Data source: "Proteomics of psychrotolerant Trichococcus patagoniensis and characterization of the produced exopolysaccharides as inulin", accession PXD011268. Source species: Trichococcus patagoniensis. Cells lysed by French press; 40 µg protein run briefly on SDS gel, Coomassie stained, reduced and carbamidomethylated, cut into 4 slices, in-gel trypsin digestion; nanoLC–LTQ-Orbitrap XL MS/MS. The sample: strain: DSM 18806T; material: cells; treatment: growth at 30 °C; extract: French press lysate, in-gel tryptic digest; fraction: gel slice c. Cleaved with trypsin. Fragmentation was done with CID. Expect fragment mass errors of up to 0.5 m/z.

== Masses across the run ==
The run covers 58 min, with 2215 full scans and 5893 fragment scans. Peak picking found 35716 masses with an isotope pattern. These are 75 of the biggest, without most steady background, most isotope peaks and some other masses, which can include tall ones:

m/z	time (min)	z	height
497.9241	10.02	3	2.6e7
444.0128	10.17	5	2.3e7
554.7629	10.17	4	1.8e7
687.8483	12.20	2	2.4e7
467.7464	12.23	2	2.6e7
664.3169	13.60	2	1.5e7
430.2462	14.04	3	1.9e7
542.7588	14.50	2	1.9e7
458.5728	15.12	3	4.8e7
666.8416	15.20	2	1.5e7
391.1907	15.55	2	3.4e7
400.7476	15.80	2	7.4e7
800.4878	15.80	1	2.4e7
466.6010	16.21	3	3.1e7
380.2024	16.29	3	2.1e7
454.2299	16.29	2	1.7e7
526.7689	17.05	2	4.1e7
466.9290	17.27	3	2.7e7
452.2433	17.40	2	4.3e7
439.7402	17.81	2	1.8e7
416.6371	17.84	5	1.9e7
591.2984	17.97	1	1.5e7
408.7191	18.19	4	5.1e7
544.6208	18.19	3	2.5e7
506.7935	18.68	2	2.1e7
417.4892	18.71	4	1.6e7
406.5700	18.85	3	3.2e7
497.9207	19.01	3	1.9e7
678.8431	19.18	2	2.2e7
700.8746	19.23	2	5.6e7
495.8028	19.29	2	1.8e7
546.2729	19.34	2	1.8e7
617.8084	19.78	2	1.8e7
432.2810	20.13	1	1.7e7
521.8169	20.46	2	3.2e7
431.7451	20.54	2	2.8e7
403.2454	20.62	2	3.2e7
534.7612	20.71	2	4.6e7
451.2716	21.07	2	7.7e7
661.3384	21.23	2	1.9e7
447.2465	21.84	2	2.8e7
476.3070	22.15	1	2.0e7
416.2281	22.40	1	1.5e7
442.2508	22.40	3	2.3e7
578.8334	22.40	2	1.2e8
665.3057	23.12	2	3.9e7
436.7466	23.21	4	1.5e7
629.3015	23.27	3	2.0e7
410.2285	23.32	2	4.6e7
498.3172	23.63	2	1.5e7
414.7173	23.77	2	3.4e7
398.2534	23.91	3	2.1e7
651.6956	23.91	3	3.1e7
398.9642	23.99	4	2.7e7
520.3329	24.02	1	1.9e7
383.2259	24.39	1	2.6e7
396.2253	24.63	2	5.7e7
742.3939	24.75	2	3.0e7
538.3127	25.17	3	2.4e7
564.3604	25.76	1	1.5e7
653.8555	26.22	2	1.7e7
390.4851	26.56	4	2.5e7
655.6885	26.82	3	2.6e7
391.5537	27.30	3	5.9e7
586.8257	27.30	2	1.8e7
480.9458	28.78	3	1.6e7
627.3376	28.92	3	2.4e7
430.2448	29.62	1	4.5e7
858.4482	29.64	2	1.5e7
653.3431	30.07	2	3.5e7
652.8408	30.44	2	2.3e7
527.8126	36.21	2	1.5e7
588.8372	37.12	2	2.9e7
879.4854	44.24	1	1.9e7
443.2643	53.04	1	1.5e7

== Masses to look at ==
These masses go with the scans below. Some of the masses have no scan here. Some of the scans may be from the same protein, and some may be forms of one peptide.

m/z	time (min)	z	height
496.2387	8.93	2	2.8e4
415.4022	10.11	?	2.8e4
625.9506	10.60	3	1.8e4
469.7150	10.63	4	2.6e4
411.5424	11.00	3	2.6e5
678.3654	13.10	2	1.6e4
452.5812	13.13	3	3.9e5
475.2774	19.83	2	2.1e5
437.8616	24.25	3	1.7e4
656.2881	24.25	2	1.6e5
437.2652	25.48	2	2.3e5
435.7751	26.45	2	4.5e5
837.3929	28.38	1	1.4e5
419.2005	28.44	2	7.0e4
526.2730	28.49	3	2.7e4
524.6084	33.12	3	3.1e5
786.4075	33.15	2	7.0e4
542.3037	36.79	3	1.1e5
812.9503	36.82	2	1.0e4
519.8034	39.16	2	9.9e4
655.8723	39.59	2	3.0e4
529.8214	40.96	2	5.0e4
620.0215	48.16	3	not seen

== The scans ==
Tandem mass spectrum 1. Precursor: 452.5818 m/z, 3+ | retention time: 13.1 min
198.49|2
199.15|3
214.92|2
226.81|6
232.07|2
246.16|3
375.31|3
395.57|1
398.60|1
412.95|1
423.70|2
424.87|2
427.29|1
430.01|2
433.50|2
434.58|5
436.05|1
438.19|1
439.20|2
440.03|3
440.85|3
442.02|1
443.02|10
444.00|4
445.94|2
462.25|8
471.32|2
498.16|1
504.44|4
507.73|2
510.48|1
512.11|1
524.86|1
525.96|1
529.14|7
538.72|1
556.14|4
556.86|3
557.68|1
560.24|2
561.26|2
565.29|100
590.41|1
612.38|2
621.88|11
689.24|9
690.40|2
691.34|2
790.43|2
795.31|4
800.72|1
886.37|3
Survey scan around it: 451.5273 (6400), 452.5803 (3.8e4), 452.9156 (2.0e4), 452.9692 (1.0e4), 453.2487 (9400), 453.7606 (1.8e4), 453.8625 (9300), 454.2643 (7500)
What each peak is:
y11^2	565.29
y12^2	621.88
y4	462.25
b8	795.31
y3	375.31
a2	199.15
y2	246.16
y9	886.37
y5	561.26
y10^2	507.73
Shortlist:
1. LIDKPNGGVSEAR (high, 99%)
From: Glycosyl transferase family 2 (C8U37_102137, A0A2T5IQD4)

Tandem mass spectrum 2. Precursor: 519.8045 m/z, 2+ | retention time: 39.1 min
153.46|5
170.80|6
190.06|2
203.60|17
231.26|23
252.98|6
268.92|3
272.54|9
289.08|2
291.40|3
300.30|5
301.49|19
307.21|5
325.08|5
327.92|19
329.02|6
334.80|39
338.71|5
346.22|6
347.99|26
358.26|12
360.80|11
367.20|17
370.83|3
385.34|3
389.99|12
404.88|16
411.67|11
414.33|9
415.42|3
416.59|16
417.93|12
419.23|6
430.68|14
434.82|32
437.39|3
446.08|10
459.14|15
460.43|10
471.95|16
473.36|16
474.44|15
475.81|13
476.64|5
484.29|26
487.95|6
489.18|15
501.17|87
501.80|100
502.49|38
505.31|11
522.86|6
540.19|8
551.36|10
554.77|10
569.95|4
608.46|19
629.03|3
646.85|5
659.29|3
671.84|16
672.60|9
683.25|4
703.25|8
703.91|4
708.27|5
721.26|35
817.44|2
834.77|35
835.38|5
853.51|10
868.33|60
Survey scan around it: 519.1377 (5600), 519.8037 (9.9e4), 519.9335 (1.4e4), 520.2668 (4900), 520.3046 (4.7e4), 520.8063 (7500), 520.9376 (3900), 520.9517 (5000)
What each peak is:
y7	868.33
y6	721.26
y7^2	434.82
y5	608.46
y3	367.20
b3-H2O	300.30
b7	835.38
b7-H2O	817.44
Shortlist:
1. GIFIQLYGK (fairly high, 95%)
From: ATP phosphoribosyltransferase regulatory subunit (C8U37_12037, A0A2T5IDA1)

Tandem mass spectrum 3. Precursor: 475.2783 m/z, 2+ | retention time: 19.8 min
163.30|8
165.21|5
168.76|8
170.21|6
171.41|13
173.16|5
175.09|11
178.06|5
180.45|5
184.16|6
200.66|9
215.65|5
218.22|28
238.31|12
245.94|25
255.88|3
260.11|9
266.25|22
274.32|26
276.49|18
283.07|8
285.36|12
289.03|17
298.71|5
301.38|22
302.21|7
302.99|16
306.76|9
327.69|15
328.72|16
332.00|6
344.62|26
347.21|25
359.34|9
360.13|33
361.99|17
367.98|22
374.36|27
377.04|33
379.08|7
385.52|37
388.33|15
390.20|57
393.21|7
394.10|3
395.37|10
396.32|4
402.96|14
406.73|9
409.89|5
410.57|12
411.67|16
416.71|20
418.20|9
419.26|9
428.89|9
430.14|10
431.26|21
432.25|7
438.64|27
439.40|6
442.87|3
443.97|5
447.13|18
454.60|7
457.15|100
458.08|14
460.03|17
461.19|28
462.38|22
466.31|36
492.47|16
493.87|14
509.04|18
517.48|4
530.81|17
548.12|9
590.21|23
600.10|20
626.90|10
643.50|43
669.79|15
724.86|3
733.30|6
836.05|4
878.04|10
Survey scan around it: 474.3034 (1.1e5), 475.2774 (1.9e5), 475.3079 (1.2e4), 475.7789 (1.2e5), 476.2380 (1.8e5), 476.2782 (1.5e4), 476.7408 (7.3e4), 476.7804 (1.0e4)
What each peak is: no ion series assigned
Shortlist: unassigned

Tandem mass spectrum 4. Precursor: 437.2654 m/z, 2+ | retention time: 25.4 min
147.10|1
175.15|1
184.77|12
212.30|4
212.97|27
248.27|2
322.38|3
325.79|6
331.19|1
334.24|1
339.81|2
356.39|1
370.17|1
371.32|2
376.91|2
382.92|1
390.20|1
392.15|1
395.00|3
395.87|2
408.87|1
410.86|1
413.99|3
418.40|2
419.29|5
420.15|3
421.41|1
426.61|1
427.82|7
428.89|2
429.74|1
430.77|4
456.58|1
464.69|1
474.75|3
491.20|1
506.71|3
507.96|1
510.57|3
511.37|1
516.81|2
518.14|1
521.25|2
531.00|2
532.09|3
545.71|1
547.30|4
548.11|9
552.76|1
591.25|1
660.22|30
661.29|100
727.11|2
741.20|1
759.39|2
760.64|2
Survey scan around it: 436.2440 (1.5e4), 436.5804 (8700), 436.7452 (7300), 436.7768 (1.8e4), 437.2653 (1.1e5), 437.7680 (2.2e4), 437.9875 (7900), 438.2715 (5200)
What each peak is:
y7	661.29
b2	212.97
a2	184.77
y6	548.11
Shortlist:
1. IVLGGGVMK (high, 99%)
From: Fructokinase (C8U37_1209, A0A2T5ID84)

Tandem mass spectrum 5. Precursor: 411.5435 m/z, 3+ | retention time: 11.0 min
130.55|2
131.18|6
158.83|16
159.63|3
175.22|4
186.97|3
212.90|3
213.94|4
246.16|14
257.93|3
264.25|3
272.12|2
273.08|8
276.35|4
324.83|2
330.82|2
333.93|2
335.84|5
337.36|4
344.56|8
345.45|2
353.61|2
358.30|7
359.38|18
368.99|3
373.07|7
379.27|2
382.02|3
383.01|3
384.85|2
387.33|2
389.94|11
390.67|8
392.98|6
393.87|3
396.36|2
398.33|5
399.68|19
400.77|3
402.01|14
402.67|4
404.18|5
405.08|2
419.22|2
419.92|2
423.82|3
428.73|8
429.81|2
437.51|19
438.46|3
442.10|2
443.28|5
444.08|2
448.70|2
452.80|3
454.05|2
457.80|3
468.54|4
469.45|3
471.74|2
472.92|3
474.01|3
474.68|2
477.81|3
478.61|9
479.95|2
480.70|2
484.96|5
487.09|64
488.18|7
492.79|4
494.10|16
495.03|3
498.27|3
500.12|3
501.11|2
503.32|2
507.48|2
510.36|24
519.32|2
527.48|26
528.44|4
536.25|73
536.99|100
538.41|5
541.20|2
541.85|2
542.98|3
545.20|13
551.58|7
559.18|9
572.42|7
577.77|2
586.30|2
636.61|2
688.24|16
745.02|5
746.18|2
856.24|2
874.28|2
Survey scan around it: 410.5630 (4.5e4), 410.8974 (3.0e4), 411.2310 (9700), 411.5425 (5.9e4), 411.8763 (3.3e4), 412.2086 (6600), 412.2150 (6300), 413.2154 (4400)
What each peak is:
b8^2	437.51
b6	688.24
b9^2 or y9-H2O^2	494.10
y2	246.16
y5	545.20
b5	559.18
b8-H2O^2	428.73
b6^2	344.56
y5^2	273.08
b5-H2O	541.20
b8	874.28
Shortlist:
1. KVEDSEGEIAR (high, 99%)
From: Phosphoenolpyruvate-protein phosphotransferase (C8U37_10192, A0A2T5IR09)

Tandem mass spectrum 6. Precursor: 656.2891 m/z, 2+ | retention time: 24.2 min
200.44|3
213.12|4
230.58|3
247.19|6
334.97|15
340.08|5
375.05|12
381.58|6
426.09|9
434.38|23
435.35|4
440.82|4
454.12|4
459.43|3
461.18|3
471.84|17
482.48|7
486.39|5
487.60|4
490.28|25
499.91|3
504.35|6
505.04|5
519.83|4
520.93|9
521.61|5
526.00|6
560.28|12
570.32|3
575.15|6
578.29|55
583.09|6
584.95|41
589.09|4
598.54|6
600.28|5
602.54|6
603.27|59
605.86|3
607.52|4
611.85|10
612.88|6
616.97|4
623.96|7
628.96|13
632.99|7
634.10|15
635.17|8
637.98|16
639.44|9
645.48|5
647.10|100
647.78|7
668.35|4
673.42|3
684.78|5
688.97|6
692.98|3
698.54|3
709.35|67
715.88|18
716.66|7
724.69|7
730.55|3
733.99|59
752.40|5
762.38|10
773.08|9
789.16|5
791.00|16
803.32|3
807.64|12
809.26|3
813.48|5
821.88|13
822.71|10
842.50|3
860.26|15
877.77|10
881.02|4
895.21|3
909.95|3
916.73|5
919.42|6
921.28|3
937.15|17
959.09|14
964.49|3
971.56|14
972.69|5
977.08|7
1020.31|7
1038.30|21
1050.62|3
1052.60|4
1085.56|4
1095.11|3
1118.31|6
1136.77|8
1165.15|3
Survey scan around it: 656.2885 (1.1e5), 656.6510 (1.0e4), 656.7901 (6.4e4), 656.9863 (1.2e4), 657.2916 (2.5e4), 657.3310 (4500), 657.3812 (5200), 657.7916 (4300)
What each peak is:
precursor-H2O^2	647.10
y6	709.35
b6	603.27
b7	733.99
y5	578.29
b5	490.28
y9	1038.30
y8	937.15
b8	791.00
b9-H2O	860.26
y2	334.97
b4	375.05
b8-H2O	773.08
y4	520.93
y9-H2O	1020.31
Shortlist:
1. SGETDIMGSVC(cam)R (high, 99%)
From: Glycosyl transferase family 2 (C8U37_102137, A0A2T5IQD4)

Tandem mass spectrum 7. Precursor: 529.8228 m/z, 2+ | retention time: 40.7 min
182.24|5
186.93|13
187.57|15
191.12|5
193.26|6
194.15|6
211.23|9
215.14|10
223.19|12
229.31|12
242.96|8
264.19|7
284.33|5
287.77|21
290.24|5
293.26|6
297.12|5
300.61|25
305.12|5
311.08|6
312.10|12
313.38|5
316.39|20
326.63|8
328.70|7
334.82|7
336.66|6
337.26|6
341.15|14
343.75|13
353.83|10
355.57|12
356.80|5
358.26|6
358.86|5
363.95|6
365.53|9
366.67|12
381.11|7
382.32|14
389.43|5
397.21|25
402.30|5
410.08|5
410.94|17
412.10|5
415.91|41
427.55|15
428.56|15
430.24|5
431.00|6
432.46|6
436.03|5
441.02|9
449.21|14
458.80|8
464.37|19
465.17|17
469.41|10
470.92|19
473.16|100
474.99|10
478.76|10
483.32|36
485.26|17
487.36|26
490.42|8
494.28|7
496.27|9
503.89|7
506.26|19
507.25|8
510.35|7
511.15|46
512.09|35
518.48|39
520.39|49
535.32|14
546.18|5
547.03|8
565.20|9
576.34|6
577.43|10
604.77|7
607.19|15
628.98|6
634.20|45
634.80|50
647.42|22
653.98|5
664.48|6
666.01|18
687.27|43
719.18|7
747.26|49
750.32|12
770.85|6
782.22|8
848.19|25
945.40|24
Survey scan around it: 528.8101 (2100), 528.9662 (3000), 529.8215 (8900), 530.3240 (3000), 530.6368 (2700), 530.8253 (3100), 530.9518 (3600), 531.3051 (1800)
What each peak is:
y9^2	473.16
y7	747.26
precursor-H2O^2	520.39
y6	634.20
y8	848.19
a4	397.21
y9	945.40
b5-H2O	506.26
y5	535.32
b3	312.10
b5-H2O+i	507.25
Shortlist:
1. IPTIVAAFAR (high, 99%)
From: Citrate synthase (C8U37_101224, A0A2T5IRC6)

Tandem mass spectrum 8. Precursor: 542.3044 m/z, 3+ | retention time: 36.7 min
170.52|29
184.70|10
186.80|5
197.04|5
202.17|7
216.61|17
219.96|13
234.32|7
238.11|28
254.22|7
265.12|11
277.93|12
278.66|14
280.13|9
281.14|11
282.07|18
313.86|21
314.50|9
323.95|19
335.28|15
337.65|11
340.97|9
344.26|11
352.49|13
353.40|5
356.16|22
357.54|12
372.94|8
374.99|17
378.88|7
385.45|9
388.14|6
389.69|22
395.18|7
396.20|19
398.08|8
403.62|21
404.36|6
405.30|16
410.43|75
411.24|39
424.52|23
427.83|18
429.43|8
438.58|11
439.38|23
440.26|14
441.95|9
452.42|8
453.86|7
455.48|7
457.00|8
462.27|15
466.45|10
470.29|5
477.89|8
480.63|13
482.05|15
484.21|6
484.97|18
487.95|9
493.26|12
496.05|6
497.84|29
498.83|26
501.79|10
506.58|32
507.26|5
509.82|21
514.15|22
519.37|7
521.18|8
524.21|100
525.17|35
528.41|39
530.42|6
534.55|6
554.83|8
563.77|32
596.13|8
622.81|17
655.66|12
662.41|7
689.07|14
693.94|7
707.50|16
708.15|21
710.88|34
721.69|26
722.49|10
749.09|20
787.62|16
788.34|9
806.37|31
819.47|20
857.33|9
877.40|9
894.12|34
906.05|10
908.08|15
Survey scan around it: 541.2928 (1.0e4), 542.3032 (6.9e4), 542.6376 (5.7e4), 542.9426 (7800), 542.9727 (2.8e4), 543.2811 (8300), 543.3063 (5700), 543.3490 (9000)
What each peak is:
y7^2	410.43
y13-H2O^2	710.88
y10^2	563.77
b8	806.37
b8^2	403.62
b7	749.09
b7^2	374.99
y9^2 or b5-NH3	482.05
y12^2	655.66
y8^2	438.58
b10^2	501.79
y3	372.94
b2	186.80
Shortlist:
1. ADKIAYSGPVYSLLK (high, 99%)
From: ATP phosphoribosyltransferase regulatory subunit (C8U37_12037, A0A2T5IDA1)

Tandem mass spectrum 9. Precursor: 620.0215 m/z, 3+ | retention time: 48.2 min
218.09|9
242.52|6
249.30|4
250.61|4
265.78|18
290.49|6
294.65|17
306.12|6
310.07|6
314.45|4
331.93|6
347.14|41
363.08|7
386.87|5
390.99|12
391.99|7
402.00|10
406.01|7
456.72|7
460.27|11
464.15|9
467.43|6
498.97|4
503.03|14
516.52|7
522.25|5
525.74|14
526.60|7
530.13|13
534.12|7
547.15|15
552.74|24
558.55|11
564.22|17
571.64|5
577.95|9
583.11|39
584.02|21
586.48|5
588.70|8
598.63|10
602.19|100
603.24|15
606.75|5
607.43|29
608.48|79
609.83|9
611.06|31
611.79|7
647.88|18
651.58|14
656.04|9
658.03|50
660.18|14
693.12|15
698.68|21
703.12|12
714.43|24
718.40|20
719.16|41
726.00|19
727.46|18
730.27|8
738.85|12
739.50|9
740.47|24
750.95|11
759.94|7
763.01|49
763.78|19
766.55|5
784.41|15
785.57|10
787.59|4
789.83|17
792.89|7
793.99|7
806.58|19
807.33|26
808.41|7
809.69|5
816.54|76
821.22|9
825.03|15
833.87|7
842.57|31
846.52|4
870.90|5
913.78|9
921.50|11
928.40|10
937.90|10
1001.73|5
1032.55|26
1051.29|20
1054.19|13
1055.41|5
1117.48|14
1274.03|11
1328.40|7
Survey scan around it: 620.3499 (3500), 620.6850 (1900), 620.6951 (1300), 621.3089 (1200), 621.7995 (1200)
What each peak is:
y14^2	816.54
y5^2	347.14
b11^2	583.11
b15^2	842.57
y6	807.33
y4^2	265.78
y5	693.12
y4	530.13
y3	402.00
b12-H2O^2	656.04
y6+i	808.41
y13^2	759.94
Shortlist:
1. IILPDATTLLNYQLNR (high, 99%)
From: Adenylosuccinate lyase (C8U37_11340, A0A2T5IIG7)

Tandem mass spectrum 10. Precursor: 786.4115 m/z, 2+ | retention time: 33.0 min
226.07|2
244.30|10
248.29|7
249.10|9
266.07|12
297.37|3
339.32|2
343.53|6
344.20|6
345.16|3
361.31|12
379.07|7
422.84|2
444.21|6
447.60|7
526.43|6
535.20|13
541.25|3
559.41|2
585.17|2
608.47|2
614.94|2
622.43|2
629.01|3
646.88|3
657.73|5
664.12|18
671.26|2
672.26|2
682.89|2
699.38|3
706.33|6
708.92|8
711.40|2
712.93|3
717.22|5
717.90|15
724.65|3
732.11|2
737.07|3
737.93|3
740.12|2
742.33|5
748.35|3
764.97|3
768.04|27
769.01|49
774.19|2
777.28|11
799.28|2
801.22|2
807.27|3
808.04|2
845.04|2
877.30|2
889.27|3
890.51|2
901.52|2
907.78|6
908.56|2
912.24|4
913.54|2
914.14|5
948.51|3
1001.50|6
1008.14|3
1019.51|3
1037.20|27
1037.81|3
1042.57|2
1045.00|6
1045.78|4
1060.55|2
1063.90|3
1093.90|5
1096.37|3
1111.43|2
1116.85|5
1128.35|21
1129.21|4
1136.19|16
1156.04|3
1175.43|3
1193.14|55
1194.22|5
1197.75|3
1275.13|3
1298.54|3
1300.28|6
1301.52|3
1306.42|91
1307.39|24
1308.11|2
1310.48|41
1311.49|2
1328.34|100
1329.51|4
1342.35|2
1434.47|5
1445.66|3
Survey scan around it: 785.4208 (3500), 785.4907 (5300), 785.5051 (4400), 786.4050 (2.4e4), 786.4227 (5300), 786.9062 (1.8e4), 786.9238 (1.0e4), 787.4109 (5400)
What each peak is:
b12	1328.34
y12	1306.42
y11	1193.14
b12-H2O	1310.48
y9	1037.20
y12+i	1307.39
b10	1128.35
b6	664.12
y10	1136.19
y13^2	717.90
b5	535.20
b2	266.07
precursor-H2O^2	777.28
b2-NH3	249.10
y13-H2O^2	708.92
b3	379.07
y4	444.21
y11+i	1194.22
y13	1434.47
b12+i	1329.51
b10+i	1129.21
b8	912.24
y7	807.27
y11-H2O	1175.43
b10-NH3	1111.43
Shortlist:
1. HQLGVETFTDSIPK (high, 99%)
From: ATP phosphoribosyltransferase regulatory subunit (C8U37_12037, A0A2T5IDA1)

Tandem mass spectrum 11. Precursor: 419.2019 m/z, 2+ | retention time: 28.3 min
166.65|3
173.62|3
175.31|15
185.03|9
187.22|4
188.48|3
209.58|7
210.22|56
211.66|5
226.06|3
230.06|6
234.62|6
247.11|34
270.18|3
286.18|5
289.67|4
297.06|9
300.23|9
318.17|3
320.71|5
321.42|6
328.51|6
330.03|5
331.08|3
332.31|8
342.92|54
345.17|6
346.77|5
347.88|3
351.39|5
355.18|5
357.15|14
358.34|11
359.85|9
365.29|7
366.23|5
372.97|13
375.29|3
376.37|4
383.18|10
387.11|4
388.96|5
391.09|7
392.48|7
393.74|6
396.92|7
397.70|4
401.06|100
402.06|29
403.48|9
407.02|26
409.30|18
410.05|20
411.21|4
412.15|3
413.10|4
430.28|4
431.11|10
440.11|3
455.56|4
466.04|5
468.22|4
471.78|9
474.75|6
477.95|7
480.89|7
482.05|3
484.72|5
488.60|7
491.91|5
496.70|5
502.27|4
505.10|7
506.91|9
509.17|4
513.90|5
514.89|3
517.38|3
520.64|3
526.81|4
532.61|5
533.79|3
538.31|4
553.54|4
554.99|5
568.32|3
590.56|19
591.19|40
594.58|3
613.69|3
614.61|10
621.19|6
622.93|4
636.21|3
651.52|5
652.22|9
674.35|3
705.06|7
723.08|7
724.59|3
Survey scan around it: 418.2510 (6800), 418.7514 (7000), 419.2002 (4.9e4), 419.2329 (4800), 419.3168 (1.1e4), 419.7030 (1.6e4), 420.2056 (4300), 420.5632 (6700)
What each peak is:
b6	591.19
y2	247.11
b4	407.02
precursor-H2O^2	410.05
y4	431.11
y3	359.85
Shortlist:
1. AFGMAINN (fairly high, 85%)
From: ATP phosphoribosyltransferase regulatory subunit (C8U37_12037, A0A2T5IDA1)

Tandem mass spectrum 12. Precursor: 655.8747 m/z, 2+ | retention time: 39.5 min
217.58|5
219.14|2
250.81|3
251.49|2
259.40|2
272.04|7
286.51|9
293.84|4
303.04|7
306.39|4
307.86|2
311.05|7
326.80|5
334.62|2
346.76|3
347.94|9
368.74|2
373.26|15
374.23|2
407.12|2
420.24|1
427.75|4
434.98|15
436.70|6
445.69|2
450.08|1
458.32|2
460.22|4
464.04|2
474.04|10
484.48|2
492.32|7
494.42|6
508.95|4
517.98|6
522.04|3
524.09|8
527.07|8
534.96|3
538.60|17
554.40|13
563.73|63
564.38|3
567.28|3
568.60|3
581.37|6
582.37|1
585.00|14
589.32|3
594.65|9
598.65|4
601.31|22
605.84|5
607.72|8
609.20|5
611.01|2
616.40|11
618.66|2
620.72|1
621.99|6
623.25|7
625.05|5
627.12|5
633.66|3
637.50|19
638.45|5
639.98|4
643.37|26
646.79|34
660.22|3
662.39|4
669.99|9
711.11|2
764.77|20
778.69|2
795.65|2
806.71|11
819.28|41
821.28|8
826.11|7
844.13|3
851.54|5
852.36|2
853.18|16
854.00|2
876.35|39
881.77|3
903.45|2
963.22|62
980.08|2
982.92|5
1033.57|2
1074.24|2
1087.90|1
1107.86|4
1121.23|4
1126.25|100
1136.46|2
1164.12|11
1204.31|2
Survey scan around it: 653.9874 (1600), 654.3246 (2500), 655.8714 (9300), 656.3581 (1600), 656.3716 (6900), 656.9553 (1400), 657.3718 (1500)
Relative to scan 8, the neutral mass is about 314.16 Da lighter. Shared peaks include scan 8's y3 and y10^2. Shifted by that mass: that scan's b7 to 434.98 (b4 here).
What each peak is:
y10	1126.25
y10^2	563.73
y9	963.22
y7	819.28
y8	876.35
precursor-H2O^2	646.79
b4	434.98
y3	373.26
b5-H2O	474.04
b3	347.94
y5	623.25
y4	460.22
a11	1136.46
y3+i	374.23
Shortlist:
1. IAYSGPVYSLLK (high, 99%)
From: ATP phosphoribosyltransferase regulatory subunit (C8U37_12037, A0A2T5IDA1)

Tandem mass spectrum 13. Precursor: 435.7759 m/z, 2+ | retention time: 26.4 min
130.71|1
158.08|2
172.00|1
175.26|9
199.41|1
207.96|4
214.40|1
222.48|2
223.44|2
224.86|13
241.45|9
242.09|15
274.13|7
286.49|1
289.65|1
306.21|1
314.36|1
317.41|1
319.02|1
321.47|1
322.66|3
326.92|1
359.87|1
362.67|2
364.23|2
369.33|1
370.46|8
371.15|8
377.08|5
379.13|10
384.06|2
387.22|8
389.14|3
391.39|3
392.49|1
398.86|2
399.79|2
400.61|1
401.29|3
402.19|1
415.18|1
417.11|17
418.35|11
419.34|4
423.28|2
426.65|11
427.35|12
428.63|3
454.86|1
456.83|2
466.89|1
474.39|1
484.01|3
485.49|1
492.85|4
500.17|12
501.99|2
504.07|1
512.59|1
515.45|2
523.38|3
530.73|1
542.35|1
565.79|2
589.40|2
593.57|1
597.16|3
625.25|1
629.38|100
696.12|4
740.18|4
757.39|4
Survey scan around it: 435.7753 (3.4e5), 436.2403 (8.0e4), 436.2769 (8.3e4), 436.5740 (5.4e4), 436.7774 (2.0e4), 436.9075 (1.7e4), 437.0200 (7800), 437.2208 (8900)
What each peak is:
y5	629.38
b2	242.09
y4	500.17
precursor-H2O^2	426.65
y6^2	379.13
y1	175.26
b3	371.15
y3	387.22
y2	274.13
y6	757.39
b5	597.16
Shortlist:
1. LQELLVR (high, 99%)
From: Glycosyl transferase family 2 (C8U37_102137, A0A2T5IQD4)

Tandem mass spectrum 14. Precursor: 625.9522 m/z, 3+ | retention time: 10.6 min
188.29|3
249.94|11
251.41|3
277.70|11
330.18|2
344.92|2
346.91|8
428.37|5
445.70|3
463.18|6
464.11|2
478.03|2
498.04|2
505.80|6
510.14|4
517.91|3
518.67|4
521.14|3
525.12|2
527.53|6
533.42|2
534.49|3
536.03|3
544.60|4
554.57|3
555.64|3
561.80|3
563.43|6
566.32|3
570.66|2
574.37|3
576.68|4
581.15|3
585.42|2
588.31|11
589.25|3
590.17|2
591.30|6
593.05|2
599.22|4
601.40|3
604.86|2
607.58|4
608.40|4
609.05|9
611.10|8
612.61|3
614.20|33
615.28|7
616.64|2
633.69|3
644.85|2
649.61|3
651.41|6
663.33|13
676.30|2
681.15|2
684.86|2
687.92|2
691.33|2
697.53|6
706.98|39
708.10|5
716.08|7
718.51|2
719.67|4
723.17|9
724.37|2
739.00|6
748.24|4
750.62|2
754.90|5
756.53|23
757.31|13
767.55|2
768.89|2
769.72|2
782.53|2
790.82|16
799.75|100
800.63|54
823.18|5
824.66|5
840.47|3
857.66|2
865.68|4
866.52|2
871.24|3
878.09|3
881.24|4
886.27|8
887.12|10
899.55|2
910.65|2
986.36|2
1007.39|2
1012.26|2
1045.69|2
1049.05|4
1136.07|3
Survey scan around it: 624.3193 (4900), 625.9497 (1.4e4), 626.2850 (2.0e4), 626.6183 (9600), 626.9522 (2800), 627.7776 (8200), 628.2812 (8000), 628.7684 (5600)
What each peak is:
y14^2	799.75
y12^2	706.98
y13^2	756.53
y14-H2O^2	790.82
y11^2	663.33
y15^3	588.31
a2	249.94
y8^2	505.80
y9^2	563.43
y4	463.18
Shortlist:
1. NYSVSAEDRM(ox)EDKTSK (high, 99%)
From: DeoR family transcriptional regulator (C8U37_1323, A0A2T5I8A5)

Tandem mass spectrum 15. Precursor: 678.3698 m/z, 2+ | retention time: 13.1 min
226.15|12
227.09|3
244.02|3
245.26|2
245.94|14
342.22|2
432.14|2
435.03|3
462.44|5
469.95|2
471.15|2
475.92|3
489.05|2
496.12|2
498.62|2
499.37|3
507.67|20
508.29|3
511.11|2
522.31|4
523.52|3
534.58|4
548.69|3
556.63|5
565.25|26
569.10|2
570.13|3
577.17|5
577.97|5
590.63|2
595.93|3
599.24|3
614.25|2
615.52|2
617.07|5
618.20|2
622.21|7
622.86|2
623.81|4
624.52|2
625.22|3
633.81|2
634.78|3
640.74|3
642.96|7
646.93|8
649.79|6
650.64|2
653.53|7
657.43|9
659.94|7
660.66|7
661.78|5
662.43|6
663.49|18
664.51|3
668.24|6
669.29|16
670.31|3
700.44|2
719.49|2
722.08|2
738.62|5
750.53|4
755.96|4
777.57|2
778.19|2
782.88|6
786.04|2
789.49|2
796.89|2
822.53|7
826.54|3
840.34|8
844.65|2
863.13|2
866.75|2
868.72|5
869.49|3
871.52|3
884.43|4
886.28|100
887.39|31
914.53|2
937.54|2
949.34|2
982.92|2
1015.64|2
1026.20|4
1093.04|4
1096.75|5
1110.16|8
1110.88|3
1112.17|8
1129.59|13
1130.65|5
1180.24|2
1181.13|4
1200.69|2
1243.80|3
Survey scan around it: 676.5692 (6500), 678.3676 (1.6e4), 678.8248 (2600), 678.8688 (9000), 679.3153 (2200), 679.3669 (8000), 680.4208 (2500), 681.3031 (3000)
Same neutral mass as scan 1, at another charge and at about the same time. Recurring here: that scan's y2, y9, y10^2 and y11^2.
What each peak is:
y9	886.28
y9+i	887.39
y11^2	565.25
y10^2	507.67
b6-H2O	663.49
precursor-H2O^2	669.29
y2	245.94
y11	1129.59
b11	1110.16
y11+i	1130.65
b6-H2O+i	664.51
b3	342.22
Shortlist:
1. LIDKPNGGVSEAR (high, 99%)
From: Glycosyl transferase family 2 (C8U37_102137, A0A2T5IQD4)

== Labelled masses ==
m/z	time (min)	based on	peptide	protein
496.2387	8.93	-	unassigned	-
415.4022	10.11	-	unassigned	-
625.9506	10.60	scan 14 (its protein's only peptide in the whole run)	NYSVSAEDRM(ox)EDKTSK	DeoR family transcriptional regulator (A0A2T5I8A5) (rests on one peptide)
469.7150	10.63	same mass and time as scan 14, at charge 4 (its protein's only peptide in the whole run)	NYSVSAEDRM(ox)EDKTSK	DeoR family transcriptional regulator (A0A2T5I8A5) (rests on one peptide)
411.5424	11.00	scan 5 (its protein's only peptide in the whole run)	KVEDSEGEIAR	Phosphoenolpyruvate-protein phosphotransferase (A0A2T5IR09) (rests on one peptide)
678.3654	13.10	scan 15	LIDKPNGGVSEAR	Glycosyl transferase family 2 (A0A2T5IQD4)
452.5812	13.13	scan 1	LIDKPNGGVSEAR	Glycosyl transferase family 2 (A0A2T5IQD4)
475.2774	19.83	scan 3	unassigned	-
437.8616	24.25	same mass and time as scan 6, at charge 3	SGETDIMGSVC(cam)R	Glycosyl transferase family 2 (A0A2T5IQD4)
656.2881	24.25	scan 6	SGETDIMGSVC(cam)R	Glycosyl transferase family 2 (A0A2T5IQD4)
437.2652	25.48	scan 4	IVLGGGVMK	Fructokinase (A0A2T5ID84)
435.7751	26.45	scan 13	LQELLVR	Glycosyl transferase family 2 (A0A2T5IQD4)
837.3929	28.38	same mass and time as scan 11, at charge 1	AFGMAINN	ATP phosphoribosyltransferase regulatory subunit (A0A2T5IDA1)
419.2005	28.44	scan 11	AFGMAINN	ATP phosphoribosyltransferase regulatory subunit (A0A2T5IDA1)
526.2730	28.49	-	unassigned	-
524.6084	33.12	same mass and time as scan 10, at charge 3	HQLGVETFTDSIPK	ATP phosphoribosyltransferase regulatory subunit (A0A2T5IDA1)
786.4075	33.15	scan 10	HQLGVETFTDSIPK	ATP phosphoribosyltransferase regulatory subunit (A0A2T5IDA1)
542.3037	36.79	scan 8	ADKIAYSGPVYSLLK	ATP phosphoribosyltransferase regulatory subunit (A0A2T5IDA1)
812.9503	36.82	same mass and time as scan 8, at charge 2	ADKIAYSGPVYSLLK	ATP phosphoribosyltransferase regulatory subunit (A0A2T5IDA1)
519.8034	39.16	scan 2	GIFIQLYGK	ATP phosphoribosyltransferase regulatory subunit (A0A2T5IDA1)
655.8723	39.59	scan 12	IAYSGPVYSLLK	ATP phosphoribosyltransferase regulatory subunit (A0A2T5IDA1)
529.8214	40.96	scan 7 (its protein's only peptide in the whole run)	IPTIVAAFAR	Citrate synthase (A0A2T5IRC6) (rests on one peptide)
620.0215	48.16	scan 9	IILPDATTLLNYQLNR	Adenylosuccinate lyase (A0A2T5IIG7)

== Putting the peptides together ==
- Scans 1, 6, 13 and 15: 3 peptides of Glycosyl transferase family 2 (C8U37_102137, A0A2T5IQD4). These scans cover residues 62-74, 159-170 and 244-250 of its 349 residues.
- Scans 2, 8, 10, 11 and 12: 5 peptides of ATP phosphoribosyltransferase regulatory subunit (C8U37_12037, A0A2T5IDA1). These scans cover residues 83-97, 100-113, 239-247 and 265-272 of its 272 residues.